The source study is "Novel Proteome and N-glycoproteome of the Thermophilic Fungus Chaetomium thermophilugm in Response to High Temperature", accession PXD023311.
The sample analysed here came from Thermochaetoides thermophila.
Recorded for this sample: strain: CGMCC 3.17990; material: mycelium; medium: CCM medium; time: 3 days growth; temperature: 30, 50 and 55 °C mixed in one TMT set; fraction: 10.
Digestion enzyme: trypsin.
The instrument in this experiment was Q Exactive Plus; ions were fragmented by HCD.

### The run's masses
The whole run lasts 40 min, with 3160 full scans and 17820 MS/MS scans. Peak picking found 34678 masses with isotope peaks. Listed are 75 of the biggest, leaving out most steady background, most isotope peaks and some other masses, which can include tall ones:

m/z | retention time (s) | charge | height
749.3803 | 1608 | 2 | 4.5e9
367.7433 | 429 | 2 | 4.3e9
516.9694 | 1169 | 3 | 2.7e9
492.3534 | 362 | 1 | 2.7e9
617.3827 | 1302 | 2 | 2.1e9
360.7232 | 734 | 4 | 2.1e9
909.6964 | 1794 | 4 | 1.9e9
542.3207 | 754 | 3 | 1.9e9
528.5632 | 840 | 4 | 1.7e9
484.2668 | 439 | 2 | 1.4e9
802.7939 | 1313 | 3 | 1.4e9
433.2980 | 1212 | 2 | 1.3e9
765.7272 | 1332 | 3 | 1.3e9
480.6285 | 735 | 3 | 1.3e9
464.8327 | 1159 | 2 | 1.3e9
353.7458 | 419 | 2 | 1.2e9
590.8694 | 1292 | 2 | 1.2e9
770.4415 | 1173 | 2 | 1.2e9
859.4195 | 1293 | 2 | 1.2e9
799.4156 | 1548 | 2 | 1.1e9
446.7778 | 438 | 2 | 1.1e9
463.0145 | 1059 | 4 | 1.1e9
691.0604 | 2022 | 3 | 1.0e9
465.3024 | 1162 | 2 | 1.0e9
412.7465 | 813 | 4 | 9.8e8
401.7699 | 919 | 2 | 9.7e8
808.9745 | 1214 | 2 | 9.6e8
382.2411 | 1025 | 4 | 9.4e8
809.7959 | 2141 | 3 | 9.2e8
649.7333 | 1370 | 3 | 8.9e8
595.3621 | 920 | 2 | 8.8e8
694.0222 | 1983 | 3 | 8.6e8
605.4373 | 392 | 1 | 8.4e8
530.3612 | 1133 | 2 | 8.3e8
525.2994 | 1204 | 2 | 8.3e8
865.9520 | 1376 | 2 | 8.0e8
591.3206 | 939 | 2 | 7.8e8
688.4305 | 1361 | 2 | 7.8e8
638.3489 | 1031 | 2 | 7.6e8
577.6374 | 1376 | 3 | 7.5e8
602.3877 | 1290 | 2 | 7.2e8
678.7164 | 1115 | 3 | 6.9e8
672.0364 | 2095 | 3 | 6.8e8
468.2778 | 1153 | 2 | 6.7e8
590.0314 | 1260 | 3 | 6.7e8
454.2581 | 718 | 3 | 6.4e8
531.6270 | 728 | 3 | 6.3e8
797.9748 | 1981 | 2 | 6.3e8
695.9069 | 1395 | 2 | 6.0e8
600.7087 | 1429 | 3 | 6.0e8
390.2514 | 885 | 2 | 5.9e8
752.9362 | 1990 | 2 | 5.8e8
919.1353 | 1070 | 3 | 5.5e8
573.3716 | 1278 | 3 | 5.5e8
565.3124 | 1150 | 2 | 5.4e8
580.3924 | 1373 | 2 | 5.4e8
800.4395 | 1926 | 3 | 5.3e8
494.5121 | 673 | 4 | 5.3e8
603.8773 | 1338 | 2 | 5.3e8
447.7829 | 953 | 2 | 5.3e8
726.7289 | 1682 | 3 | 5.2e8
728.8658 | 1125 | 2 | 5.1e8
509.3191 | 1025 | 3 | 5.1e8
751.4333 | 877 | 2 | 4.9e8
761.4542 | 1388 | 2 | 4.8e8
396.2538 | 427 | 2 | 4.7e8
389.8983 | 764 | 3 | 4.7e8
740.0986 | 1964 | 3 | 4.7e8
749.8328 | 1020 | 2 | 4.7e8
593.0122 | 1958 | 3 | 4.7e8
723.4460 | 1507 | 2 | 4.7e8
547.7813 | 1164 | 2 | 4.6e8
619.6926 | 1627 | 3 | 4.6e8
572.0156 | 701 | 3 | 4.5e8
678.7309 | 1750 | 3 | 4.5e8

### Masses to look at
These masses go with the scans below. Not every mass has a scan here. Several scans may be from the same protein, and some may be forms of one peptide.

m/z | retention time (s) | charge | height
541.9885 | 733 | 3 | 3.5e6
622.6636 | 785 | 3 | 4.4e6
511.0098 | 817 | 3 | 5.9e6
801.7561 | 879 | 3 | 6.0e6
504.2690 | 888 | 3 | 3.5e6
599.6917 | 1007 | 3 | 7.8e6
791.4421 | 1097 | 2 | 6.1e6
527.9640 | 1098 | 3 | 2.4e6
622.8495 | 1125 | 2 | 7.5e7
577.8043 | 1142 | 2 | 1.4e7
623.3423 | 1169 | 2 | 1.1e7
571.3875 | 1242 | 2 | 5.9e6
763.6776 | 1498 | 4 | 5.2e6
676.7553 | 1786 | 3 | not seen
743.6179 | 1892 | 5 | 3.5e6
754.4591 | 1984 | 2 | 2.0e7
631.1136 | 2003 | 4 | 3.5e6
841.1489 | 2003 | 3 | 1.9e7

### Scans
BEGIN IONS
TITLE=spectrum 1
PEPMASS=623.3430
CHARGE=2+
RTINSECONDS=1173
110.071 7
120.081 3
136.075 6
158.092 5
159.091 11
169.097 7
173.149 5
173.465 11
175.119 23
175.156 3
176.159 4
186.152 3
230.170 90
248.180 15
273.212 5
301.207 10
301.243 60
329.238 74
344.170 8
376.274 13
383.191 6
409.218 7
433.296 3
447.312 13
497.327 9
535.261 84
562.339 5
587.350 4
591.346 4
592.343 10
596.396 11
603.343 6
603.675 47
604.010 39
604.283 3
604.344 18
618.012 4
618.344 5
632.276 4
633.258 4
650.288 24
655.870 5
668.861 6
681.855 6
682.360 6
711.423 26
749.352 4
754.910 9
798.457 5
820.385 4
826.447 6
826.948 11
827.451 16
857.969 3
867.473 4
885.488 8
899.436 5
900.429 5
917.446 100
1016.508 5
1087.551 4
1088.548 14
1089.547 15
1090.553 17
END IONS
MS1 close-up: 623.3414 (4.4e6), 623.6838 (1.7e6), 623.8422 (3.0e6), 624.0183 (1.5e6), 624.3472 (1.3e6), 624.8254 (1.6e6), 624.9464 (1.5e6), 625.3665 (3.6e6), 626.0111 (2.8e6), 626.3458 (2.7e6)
Ranking:
1. [TMT6plex]-VPAVN[Deamidated]SSWR	99%
Protein: Dihydrolipoyllysine-residue acetyltransferase component of pyruvate dehydrogenase complex, mitochondrial (CTHT_0032020, G0S4X6, Chaetomium thermophilum)
Marked peaks:
y1-NH3: 158.092
W immonium: 159.091
int. PA: 169.097
y1: 175.119
tag ion: 230.170
a1: 301.243
b1: 329.238
y2-NH3: 344.170
int. PAVN[Deamidated]: 383.191
b3: 497.327
y4: 535.261
b4: 596.396
y5-H2O: 632.276
y5-NH3: 633.258
y5: 650.288
b5: 711.423
y6: 749.352
b6: 798.457
b7-H2O: 867.473
b7: 885.488
y8-H2O: 899.436
y8: 917.446

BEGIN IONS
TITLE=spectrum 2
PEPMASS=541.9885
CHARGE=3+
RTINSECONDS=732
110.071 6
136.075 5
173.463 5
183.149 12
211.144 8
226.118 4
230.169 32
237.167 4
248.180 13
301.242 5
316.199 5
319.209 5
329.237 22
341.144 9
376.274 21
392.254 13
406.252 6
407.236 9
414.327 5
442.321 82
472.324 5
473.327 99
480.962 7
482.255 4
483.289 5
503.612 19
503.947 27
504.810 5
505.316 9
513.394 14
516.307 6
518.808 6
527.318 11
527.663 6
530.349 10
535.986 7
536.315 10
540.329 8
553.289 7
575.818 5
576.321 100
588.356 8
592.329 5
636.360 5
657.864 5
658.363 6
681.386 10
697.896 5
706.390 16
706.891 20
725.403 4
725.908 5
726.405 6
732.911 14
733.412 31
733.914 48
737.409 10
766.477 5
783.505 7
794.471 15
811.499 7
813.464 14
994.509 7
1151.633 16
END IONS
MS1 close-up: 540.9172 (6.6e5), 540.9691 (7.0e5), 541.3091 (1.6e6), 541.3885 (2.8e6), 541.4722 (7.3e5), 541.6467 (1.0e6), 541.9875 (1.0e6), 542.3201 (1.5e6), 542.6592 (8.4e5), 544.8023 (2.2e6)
Ranking:
1. [TMT6plex]-NRPTLPQDPK[TMT6plex]	90%
Protein: Uncharacterized protein (CTHT_0039320, G0S3Y5, Chaetomium thermophilum)
Marked peaks:
tag ion: 230.169
y2²⁺: 237.167
int. PQD: 341.144
y1: 376.274
b5²⁺: 406.252
y5²⁺: 407.236
y2: 473.327
b2-NH3: 483.289
b7²⁺: 518.808
precursor-H2O³⁺: 535.986
precursor-NH3³⁺: 536.315
b8²⁺: 576.321
y3: 588.356
b4-NH3: 681.386
a5: 783.505
b5-NH3: 794.471
b5: 811.499
y5: 813.464
b8: 1151.633

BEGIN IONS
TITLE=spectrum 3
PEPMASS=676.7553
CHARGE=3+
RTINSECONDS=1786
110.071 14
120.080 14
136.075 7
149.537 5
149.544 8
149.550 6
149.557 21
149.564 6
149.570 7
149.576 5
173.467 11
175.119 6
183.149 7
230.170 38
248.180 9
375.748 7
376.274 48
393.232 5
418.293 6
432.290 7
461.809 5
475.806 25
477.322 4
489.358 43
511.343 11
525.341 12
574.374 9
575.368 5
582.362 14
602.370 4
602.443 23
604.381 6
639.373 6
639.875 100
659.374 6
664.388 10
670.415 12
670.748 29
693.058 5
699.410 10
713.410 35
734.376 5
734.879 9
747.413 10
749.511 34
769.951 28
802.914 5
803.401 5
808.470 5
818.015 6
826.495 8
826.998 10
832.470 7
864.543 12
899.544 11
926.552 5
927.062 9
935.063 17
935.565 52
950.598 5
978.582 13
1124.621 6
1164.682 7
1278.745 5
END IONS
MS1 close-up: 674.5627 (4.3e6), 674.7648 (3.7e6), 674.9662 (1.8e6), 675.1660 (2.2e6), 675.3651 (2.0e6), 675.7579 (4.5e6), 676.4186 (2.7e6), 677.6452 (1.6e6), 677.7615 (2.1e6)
Ranking:
1. [TMT6plex]-YK[TMT6plex]LSVNDFLIK[TMT6plex] picked at isotope +1	99%
Protein: Dihydrolipoyllysine-residue acetyltransferase component of pyruvate dehydrogenase complex, mitochondrial (CTHT_0032020, G0S4X6, Chaetomium thermophilum)
Marked peaks:
F immonium: 120.080
Y immonium: 136.075
tag ion: 230.170
b2²⁺: 375.748
y1: 376.274
b1: 393.232
b3²⁺: 432.290
b4²⁺: 475.806
y2: 489.358
b5²⁺: 525.341
b6²⁺: 582.362
y3: 602.443
b7²⁺: 639.875
precursor-H2O³⁺: 670.415
precursor-NH3³⁺: 670.748
b8²⁺: 713.410
y4: 749.511
b9²⁺: 769.951
y10²⁺: 818.015
b10²⁺: 826.495
b10²⁺ M+1: 826.998
y5: 864.543
b4: 950.598
y6: 978.582
y8: 1164.682
b7: 1278.745

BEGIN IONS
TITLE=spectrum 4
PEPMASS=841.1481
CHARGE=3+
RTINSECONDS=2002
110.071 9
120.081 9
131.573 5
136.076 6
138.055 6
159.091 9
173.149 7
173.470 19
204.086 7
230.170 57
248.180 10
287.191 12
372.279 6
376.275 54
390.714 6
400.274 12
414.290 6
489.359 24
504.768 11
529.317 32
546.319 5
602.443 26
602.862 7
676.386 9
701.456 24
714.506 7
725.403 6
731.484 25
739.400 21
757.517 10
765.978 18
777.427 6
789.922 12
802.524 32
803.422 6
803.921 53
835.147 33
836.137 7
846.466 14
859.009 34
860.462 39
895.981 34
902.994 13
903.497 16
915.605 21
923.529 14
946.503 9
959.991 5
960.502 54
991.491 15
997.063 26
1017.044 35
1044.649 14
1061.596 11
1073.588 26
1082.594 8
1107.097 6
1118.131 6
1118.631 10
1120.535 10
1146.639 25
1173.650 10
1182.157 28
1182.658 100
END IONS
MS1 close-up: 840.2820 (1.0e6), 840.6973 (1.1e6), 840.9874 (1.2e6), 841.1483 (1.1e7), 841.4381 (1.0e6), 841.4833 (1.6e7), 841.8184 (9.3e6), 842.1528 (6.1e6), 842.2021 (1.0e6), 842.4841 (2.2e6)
Ranking:
1. [TMT6plex]-GLEFEGEEK[TMT6plex]ELAELLK[TMT6plex]	99%
Protein: Uncharacterized protein (CTHT_0068610, G0SH41, Chaetomium thermophilum)
Marked peaks:
F immonium: 120.081
tag ion: 230.170
b1: 287.191
a2: 372.279
y1: 376.275
b2: 400.274
y2: 489.359
b3: 529.317
y3: 602.443
b4: 676.386
y8²⁺: 701.456
y4: 731.484
b9²⁺: 739.400
y9²⁺: 765.978
y5: 802.524
b10²⁺: 803.921
precursor-H2O³⁺: 835.147
y11²⁺: 859.009
b11²⁺: 860.462
b12²⁺: 895.981
y6: 915.605
y12²⁺: 923.529
b13²⁺: 960.502
b7: 991.491
y13²⁺: 997.063
b14²⁺: 1017.044
y7: 1044.649
b15²⁺: 1073.588
y15²⁺: 1118.131
y15²⁺ M+1: 1118.631
b8: 1120.535

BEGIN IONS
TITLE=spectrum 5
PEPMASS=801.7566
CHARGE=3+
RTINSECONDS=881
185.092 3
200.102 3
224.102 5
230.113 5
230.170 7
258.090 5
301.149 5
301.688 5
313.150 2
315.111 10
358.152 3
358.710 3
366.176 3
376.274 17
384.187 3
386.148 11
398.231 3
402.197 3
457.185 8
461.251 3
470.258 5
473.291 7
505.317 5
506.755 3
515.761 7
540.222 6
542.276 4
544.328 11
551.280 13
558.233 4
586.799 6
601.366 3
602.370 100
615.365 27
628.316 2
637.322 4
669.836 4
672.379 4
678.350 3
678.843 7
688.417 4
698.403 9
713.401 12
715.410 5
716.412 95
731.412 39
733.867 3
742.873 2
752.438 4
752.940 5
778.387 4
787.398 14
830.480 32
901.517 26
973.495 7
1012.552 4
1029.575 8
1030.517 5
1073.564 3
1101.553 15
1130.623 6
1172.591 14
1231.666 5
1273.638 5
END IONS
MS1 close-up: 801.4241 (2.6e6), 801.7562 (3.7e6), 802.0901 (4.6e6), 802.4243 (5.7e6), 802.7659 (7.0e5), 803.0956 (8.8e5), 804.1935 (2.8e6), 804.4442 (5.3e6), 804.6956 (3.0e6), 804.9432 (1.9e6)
Ranking:
1. [TMT6plex]-TAAAATPC[Carbamidomethyl]GAATTQAVEPEK[TMT6plex]	99%
Protein: Endodeoxyribonuclease-like protein (CTHT_0007060, G0RYK9, Chaetomium thermophilum)
Marked peaks:
int. QA: 200.102
int. TQ: 230.113
tag ion: 230.170
int. PC[Carbamidomethyl]: 258.090
int. TQA: 301.149
y3²⁺: 301.688
int. PC[Carbamidomethyl]G: 315.111
y1: 376.274
int. PC[Carbamidomethyl]GA: 386.148
int. ATTQ: 402.197
int. PC[Carbamidomethyl]GAA: 457.185
b3: 473.291
y2: 505.317
b4: 544.328
int. PC[Carbamidomethyl]GAAT: 558.233
y3: 602.370
b5: 615.365
a6: 688.417
b6-H2O: 698.403
y4-H2O: 713.401
b6: 716.412
y4: 731.412
y5: 830.480
y6: 901.517
b8: 973.495
y7-NH3: 1012.552
y7: 1029.575
b9: 1030.517
a10: 1073.564
b10: 1101.553
y8: 1130.623
b11: 1172.591
y9: 1231.666
b12: 1273.638

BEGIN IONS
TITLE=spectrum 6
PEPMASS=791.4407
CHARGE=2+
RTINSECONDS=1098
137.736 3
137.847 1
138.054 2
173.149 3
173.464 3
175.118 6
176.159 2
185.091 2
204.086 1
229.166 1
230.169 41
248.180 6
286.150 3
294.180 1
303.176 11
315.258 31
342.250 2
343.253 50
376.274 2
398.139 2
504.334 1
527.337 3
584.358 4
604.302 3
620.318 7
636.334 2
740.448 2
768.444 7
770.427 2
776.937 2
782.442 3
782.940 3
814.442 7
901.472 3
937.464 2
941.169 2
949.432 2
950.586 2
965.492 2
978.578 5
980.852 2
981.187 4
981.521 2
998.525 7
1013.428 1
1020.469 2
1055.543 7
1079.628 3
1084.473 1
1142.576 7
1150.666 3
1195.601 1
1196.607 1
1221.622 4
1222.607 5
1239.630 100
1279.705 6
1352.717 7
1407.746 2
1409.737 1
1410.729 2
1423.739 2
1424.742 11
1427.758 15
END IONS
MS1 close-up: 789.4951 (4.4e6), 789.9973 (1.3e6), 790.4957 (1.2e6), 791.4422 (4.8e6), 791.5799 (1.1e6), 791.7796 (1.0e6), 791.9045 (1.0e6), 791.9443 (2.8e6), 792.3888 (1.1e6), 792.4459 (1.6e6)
Ranking:
1. [TMT6plex]-LPSGPSPITAEQR	99%
Protein: U3 small nucleolar RNA-associated protein 15 C-terminal domain-containing protein (CTHT_0063870, G0SEI5, Chaetomium thermophilum)
Marked peaks:
y1: 175.118
int. PS: 185.091
tag ion: 230.169
y2-NH3: 286.150
y2: 303.176
a1: 315.258
b1: 343.253
b3: 527.337
b4: 584.358
y5: 604.302
y12²⁺: 620.318
a6: 740.448
b6: 768.444
precursor-H2O²⁺: 782.442
precursor-H2O²⁺ M+1: 782.940
y7: 814.442
y8: 901.472
a8: 950.586
b8: 978.578
y9: 998.525
y10: 1055.543
b9: 1079.628
y11: 1142.576
b10: 1150.666
y12-H2O: 1221.622
y12-NH3: 1222.607
y12: 1239.630
b11: 1279.705

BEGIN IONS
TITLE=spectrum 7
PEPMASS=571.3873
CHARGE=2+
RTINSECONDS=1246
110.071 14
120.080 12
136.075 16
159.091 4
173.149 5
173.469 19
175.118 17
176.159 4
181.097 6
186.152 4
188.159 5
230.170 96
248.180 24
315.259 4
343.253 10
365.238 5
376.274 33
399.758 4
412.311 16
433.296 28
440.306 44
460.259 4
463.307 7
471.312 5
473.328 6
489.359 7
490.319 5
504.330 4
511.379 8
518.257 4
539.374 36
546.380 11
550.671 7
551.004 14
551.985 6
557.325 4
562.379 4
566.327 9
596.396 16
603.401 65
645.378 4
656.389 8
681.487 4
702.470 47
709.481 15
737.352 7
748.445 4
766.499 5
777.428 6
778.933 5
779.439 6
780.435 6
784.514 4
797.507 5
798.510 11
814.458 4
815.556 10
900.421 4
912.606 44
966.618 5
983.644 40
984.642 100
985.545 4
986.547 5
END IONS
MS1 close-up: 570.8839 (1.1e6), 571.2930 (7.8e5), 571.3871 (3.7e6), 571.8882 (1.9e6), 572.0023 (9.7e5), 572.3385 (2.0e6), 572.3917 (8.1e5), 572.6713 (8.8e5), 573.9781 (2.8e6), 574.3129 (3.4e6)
Ranking:
1. [TMT6plex]-PIVGIGK[TMT6plex]	90%
Marked peaks:
tag ion: 230.170
y1: 376.274
a2: 412.311
y2: 433.296
b2: 440.306
a3: 511.379
b3: 539.374
y3: 546.380
precursor-H2O²⁺: 562.379
b4: 596.396
y4: 603.401
a5: 681.487
y5: 702.470
b5: 709.481
b6: 766.499
y6: 815.556

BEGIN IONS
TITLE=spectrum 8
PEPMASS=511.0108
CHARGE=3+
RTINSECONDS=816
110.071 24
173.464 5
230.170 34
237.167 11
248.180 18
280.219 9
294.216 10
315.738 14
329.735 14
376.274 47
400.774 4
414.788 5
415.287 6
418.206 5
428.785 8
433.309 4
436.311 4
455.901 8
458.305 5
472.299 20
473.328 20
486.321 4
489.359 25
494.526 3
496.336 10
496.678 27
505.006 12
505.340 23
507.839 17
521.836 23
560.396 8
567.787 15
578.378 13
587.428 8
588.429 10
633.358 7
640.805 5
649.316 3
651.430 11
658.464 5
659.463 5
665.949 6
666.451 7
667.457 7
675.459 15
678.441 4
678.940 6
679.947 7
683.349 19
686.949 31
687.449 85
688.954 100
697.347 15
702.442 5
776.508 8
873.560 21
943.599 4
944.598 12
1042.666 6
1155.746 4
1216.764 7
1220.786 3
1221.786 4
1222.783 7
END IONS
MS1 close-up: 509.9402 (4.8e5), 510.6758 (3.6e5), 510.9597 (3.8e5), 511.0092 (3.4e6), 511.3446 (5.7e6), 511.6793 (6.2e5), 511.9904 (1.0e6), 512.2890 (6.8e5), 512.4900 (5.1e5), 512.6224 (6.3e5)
Ranking:
1. [TMT6plex]-K[TMT6plex]APTSVIK[TMT6plex]	99%
Protein: Putative ADP-ribosylation factor (CTHT_0022370, G0S432, Chaetomium thermophilum)
Marked peaks:
tag ion: 230.170
b1²⁺: 294.216
b2²⁺: 329.735
y1: 376.274
b4²⁺: 428.785
b5²⁺: 472.299
y2: 489.359
precursor-H2O³⁺: 505.006
precursor-NH3³⁺: 505.340
b6²⁺: 521.836
b7²⁺: 578.378
b1: 587.428
y3: 588.429
b2: 658.464
y4: 675.459
y5: 776.508
y6: 873.560
b5: 943.599
y7: 944.598
b6: 1042.666
b7: 1155.746

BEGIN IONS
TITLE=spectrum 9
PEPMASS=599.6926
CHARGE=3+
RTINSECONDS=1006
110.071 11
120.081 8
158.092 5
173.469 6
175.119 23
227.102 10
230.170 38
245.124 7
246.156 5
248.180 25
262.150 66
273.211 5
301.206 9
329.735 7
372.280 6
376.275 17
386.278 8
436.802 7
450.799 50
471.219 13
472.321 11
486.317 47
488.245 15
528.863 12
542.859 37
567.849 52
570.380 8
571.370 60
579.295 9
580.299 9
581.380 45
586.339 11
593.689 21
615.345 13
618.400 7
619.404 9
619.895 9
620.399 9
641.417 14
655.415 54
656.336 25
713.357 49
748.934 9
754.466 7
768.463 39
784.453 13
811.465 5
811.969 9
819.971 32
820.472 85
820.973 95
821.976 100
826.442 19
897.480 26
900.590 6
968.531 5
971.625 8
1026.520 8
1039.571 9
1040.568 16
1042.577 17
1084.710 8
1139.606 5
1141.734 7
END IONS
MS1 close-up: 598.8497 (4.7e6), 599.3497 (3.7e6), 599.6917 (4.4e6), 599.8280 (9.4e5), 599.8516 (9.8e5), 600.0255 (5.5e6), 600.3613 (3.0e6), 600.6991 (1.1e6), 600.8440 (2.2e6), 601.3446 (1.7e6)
Ranking:
1. [TMT6plex]-AK[TMT6plex]LEALGPAPESR	99%
Protein: Uncharacterized protein (CTHT_0039320, G0S3Y5, Chaetomium thermophilum)
Marked peaks:
y1-NH3: 158.092
y1: 175.119
int. PE: 227.102
tag ion: 230.170
y2-NH3: 245.124
y2: 262.150
a1: 273.211
b1: 301.206
b2²⁺: 329.735
b3²⁺: 386.278
b4²⁺: 450.799
y4-NH3: 471.219
b5²⁺: 486.317
y4: 488.245
b6²⁺: 542.859
b7²⁺: 571.370
precursor-H2O³⁺: 593.689
b8²⁺: 619.895
b8²⁺ M+1: 620.399
b9²⁺: 655.415
y6: 656.336
y7: 713.357
y12²⁺: 748.934
b11²⁺: 768.463
y8: 826.442
y9: 897.480
b4: 900.590
b5: 971.625
y10: 1026.520
b6: 1084.710
y11: 1139.606
b7: 1141.734

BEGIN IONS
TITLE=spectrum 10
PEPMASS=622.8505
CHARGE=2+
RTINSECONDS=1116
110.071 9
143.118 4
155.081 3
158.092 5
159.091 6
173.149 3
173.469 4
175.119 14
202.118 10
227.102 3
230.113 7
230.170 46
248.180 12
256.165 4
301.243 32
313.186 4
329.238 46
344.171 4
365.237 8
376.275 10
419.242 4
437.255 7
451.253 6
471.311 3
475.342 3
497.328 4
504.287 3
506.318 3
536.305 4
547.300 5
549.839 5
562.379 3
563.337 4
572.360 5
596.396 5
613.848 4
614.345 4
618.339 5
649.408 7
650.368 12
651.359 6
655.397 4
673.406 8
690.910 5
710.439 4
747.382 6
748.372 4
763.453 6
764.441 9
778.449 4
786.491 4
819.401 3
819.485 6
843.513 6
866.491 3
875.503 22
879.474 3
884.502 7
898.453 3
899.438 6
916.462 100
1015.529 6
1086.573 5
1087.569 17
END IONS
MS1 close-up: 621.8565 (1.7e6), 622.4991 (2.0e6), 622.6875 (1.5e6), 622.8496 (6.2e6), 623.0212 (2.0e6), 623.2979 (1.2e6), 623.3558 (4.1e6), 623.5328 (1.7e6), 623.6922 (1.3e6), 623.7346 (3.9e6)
Compared with scan 1, the neutral mass is about 0.98 Da lighter. The peaks in common include scan 1's b1, b3, b4 and y1. Shifted by that mass: scan 1's b5 to 710.439, b7 to 884.502, y6 to 748.372, y8 to 916.462.
Ranking:
1. [TMT6plex]-VPAVNSSWR	99%
Protein: Dihydrolipoyllysine-residue acetyltransferase component of pyruvate dehydrogenase complex, mitochondrial (CTHT_0032020, G0S4X6, Chaetomium thermophilum)
Marked peaks:
y1-NH3: 158.092
W immonium: 159.091
y1: 175.119
tag ion: 230.170
a1: 301.243
b1: 329.238
y2-NH3: 344.171
b3: 497.328
b4: 596.396
precursor-H2O²⁺: 613.848
precursor-H2O²⁺ M+1: 614.345
b5: 710.439
y6: 748.372
y7: 819.401
b7-H2O: 866.491
b7: 884.502
y8-H2O: 898.453
y8-NH3: 899.438
y8: 916.462

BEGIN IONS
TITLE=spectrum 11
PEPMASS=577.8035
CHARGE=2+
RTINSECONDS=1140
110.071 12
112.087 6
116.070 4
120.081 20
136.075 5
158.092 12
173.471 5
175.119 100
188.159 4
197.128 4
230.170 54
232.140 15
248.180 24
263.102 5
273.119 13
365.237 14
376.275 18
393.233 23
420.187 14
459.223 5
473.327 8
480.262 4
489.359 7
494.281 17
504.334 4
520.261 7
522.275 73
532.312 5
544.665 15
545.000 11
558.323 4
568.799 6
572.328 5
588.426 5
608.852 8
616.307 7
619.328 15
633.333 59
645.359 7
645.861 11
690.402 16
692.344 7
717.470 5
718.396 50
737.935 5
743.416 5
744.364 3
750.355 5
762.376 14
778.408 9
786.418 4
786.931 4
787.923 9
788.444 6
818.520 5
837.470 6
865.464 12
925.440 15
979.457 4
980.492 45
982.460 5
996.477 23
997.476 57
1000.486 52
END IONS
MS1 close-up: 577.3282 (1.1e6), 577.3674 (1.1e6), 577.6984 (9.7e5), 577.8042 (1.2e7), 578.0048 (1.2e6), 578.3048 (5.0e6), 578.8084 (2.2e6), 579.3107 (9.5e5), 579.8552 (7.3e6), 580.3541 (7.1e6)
Ranking:
1. [TMT6plex]-YEPVFDR	99%
Protein: Uncharacterized protein (CTHT_0039320, G0S3Y5, Chaetomium thermophilum)
Marked peaks:
R-NH3 immonium: 112.087
F immonium: 120.081
Y immonium: 136.075
y1-NH3: 158.092
y1: 175.119
int. PV: 197.128
tag ion: 230.170
int. FD: 263.102
y2-NH3: 273.119
a1: 365.237
b1: 393.233
y3-NH3: 420.187
int. PVFD: 459.223
a2: 494.281
b2: 522.275
precursor-H2O²⁺: 568.799
y5-NH3: 616.307
b3: 619.328
y5: 633.333
a4: 690.402
b4: 718.396
y6-H2O: 744.364
y6: 762.376
a5: 837.470
b5: 865.464
b6: 980.492

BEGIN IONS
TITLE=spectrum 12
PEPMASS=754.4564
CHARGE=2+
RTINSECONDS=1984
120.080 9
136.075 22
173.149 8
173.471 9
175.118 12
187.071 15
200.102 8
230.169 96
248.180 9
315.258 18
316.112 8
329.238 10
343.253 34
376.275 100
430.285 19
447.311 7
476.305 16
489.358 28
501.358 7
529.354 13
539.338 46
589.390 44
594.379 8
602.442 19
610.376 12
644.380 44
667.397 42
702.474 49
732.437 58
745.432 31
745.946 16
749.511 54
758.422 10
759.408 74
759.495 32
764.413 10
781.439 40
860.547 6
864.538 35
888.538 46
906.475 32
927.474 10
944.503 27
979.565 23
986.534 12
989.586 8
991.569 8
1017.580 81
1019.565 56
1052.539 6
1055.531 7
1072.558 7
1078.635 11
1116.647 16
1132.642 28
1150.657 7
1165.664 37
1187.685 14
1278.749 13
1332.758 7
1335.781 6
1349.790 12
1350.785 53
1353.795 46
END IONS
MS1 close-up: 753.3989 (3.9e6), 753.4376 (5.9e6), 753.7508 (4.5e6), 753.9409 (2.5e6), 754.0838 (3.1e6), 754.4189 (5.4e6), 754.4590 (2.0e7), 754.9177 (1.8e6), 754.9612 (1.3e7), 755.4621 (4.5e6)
Ranking:
1. [TMT6plex]-LSVN[Deamidated]DFLIK[TMT6plex]	99%
Protein: Dihydrolipoyllysine-residue acetyltransferase component of pyruvate dehydrogenase complex, mitochondrial (CTHT_0032020, G0S4X6, Chaetomium thermophilum)
Marked peaks:
F immonium: 120.080
tag ion: 230.169
a1: 315.258
b1: 343.253
y1: 376.275
b2: 430.285
y2: 489.358
a3: 501.358
b3: 529.354
y3: 602.442
b4: 644.380
precursor-NH3²⁺: 745.946
y4: 749.511
b5: 759.408
y5: 864.538
b6: 906.475
y6: 979.565
a7: 991.569
b7: 1019.565
y7: 1078.635
b8: 1132.642
y8: 1165.664

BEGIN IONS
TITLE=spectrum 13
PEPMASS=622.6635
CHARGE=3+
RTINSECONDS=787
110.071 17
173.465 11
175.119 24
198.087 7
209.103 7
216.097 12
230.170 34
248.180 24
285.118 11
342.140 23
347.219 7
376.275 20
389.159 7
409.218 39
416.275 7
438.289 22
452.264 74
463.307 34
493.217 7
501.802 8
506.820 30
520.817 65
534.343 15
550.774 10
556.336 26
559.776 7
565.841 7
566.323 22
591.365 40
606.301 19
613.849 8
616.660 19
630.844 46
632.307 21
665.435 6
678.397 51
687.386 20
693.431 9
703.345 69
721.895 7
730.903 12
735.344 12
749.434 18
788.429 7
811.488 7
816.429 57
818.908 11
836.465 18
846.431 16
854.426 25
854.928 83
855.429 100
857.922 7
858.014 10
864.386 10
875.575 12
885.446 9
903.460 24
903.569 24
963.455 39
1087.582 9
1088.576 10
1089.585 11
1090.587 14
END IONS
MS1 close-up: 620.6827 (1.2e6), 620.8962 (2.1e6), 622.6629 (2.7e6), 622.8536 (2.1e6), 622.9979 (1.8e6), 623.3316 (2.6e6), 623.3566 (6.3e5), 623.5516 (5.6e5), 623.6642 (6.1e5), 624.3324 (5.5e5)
Ranking:
1. [TMT6plex]-GK[TMT6plex]GSDVEELSC[Carbamidomethyl]AR	99%
Protein: Putative ADP-ribosylation factor (CTHT_0022370, G0S432, Chaetomium thermophilum)
Marked peaks:
y1: 175.119
tag ion: 230.170
y3-NH3: 389.159
b5²⁺: 452.264
y4: 493.217
b6²⁺: 501.802
b7²⁺: 566.323
y5: 606.301
precursor-H2O³⁺: 616.660
b8²⁺: 630.844
b9²⁺: 687.386
b10-H2O²⁺: 721.895
b10²⁺: 730.903
y6: 735.344
b12²⁺: 846.431
y7: 864.386
y8: 963.455

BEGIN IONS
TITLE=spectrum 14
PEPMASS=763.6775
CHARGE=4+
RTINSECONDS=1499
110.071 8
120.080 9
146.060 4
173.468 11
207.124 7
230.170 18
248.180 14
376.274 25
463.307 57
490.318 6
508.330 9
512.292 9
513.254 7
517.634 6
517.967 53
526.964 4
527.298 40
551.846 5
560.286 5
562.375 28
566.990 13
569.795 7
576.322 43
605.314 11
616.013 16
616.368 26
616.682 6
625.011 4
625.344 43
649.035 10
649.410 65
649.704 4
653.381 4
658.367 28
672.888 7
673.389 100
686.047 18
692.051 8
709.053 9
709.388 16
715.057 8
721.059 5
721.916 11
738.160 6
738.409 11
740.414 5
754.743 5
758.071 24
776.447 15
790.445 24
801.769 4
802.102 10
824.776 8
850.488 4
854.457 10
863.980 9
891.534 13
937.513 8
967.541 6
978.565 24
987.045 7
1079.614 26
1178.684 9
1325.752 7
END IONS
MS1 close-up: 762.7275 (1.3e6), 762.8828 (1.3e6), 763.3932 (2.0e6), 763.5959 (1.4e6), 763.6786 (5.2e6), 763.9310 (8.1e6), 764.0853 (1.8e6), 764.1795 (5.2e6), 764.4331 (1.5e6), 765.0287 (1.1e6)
Ranking:
1. [TMT6plex]-LK[TMT6plex]ESVSENPHFFVTSELSVSK[TMT6plex]	99%
Protein: Dihydrolipoyllysine-residue acetyltransferase component of pyruvate dehydrogenase complex, mitochondrial (CTHT_0032020, G0S4X6, Chaetomium thermophilum)
Marked peaks:
H immonium: 110.071
F immonium: 120.080
tag ion: 230.170
y1: 376.274
y2: 463.307
b5²⁺: 508.330
b10³⁺: 527.298
b6²⁺: 551.846
y3: 562.375
b11³⁺: 576.322
b7²⁺: 616.368
b12³⁺: 625.344
y4: 649.410
b13³⁺: 658.367
b8²⁺: 673.389
b14³⁺: 692.051
b15³⁺: 721.059
b9²⁺: 721.916
b10²⁺: 790.445
b17³⁺: 801.769
b17³⁺ M+1: 802.102
b11²⁺: 863.980
y6: 891.534
b12²⁺: 937.513
y7: 978.565
b13²⁺: 987.045
y8: 1079.614
y9: 1178.684
y10: 1325.752

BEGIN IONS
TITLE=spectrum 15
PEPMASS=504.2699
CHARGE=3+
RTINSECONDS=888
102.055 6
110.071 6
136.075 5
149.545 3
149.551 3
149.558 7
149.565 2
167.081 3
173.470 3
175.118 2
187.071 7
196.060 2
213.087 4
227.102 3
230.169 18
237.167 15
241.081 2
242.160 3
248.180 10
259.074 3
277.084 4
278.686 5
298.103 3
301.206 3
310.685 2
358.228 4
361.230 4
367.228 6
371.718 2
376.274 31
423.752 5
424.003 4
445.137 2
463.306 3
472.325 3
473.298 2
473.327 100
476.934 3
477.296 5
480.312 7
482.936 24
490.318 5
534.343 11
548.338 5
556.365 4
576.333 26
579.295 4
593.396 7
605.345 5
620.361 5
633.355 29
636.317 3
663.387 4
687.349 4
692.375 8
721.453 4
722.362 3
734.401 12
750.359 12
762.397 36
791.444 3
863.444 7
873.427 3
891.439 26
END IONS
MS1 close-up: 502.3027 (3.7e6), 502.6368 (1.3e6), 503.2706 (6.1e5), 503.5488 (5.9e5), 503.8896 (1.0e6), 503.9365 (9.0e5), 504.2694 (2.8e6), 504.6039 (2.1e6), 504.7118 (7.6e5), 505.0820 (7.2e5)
Ranking:
1. [TMT6plex]-AGFAGEEM[Oxidation]PK[TMT6plex]	99%
Protein: Actin-related protein 4 (CTHT_0055020, G0SBW4, Chaetomium thermophilum)
Marked peaks:
E immonium: 102.055
int. GE: 187.071
tag ion: 230.169
y2²⁺: 237.167
int. EM[Oxidation]-H2O: 259.074
int. EM[Oxidation]: 277.084
y3-CH4SO²⁺: 278.686
b1: 301.206
y3²⁺: 310.685
b2: 358.228
y1: 376.274
y2: 473.327
a3: 477.296
precursor-CH4SO³⁺: 482.936
a4: 548.338
y3-CH4SO: 556.365
b4: 576.333
y3: 620.361
b5: 633.355
a6: 734.401
b6: 762.397
a7: 863.444
b7-H2O: 873.427
b7: 891.439

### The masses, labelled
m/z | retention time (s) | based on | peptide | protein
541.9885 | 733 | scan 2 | [TMT6plex]-NRPTLPQDPK[TMT6plex] | Uncharacterized protein (G0S3Y5)
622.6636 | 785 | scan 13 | [TMT6plex]-GK[TMT6plex]GSDVEELSC[Carbamidomethyl]AR | Putative ADP-ribosylation factor (G0S432)
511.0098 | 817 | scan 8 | [TMT6plex]-K[TMT6plex]APTSVIK[TMT6plex] | Putative ADP-ribosylation factor (G0S432)
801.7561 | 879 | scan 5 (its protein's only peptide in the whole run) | [TMT6plex]-TAAAATPC[Carbamidomethyl]GAATTQAVEPEK[TMT6plex] | Endodeoxyribonuclease-like protein (G0RYK9) (rests on one peptide)
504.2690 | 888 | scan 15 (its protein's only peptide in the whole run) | [TMT6plex]-AGFAGEEM[Oxidation]PK[TMT6plex] | Actin-related protein 4 (G0SBW4) (rests on one peptide)
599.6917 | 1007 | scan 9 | [TMT6plex]-AK[TMT6plex]LEALGPAPESR | Uncharacterized protein (G0S3Y5)
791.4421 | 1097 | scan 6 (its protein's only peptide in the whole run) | [TMT6plex]-LPSGPSPITAEQR | U3 small nucleolar RNA-associated protein 15 C-terminal domain-containing protein (G0SEI5) (rests on one peptide)
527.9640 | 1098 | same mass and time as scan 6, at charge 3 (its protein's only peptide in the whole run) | [TMT6plex]-LPSGPSPITAEQR | U3 small nucleolar RNA-associated protein 15 C-terminal domain-containing protein (G0SEI5) (rests on one peptide)
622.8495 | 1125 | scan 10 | [TMT6plex]-VPAVNSSWR | CTHT_0032020
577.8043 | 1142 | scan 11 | [TMT6plex]-YEPVFDR | Uncharacterized protein (G0S3Y5)
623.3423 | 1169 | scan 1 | [TMT6plex]-VPAVN[Deamidated]SSWR | CTHT_0032020
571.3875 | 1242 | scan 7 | [TMT6plex]-PIVGIGK[TMT6plex] | -
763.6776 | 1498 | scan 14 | [TMT6plex]-LK[TMT6plex]ESVSENPHFFVTSELSVSK[TMT6plex] | CTHT_0032020
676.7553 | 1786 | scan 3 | [TMT6plex]-YK[TMT6plex]LSVNDFLIK[TMT6plex] picked at isotope +1 | CTHT_0032020
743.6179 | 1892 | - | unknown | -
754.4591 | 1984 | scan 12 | [TMT6plex]-LSVN[Deamidated]DFLIK[TMT6plex] | CTHT_0032020
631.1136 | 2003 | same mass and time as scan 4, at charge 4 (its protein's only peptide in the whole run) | [TMT6plex]-GLEFEGEEK[TMT6plex]ELAELLK[TMT6plex] | Uncharacterized protein (G0SH41) (rests on one peptide)
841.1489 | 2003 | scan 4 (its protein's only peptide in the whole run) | [TMT6plex]-GLEFEGEEK[TMT6plex]ELAELLK[TMT6plex] | Uncharacterized protein (G0SH41) (rests on one peptide)

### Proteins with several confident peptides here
- Scans 1, 3, 10, 12 and 14: 4 peptides of Dihydrolipoyllysine-residue acetyltransferase component of pyruvate dehydrogenase complex, mitochondrial (CTHT_0032020, G0S4X6, Chaetomium thermophilum). These scans cover residues 244-264, 280-290 and 299-307 of its 459 residues.
- Scans 2, 9 and 11: 3 peptides of Uncharacterized protein (CTHT_0039320, G0S3Y5, Chaetomium thermophilum). These scans cover residues 222-231, 417-423 and 593-605 of its 1262 residues.
- Scans 8 and 13: 2 peptides of Putative ADP-ribosylation factor (CTHT_0022370, G0S432, Chaetomium thermophilum). These scans cover residues 958-965 and 1591-1603 of its 1801 residues.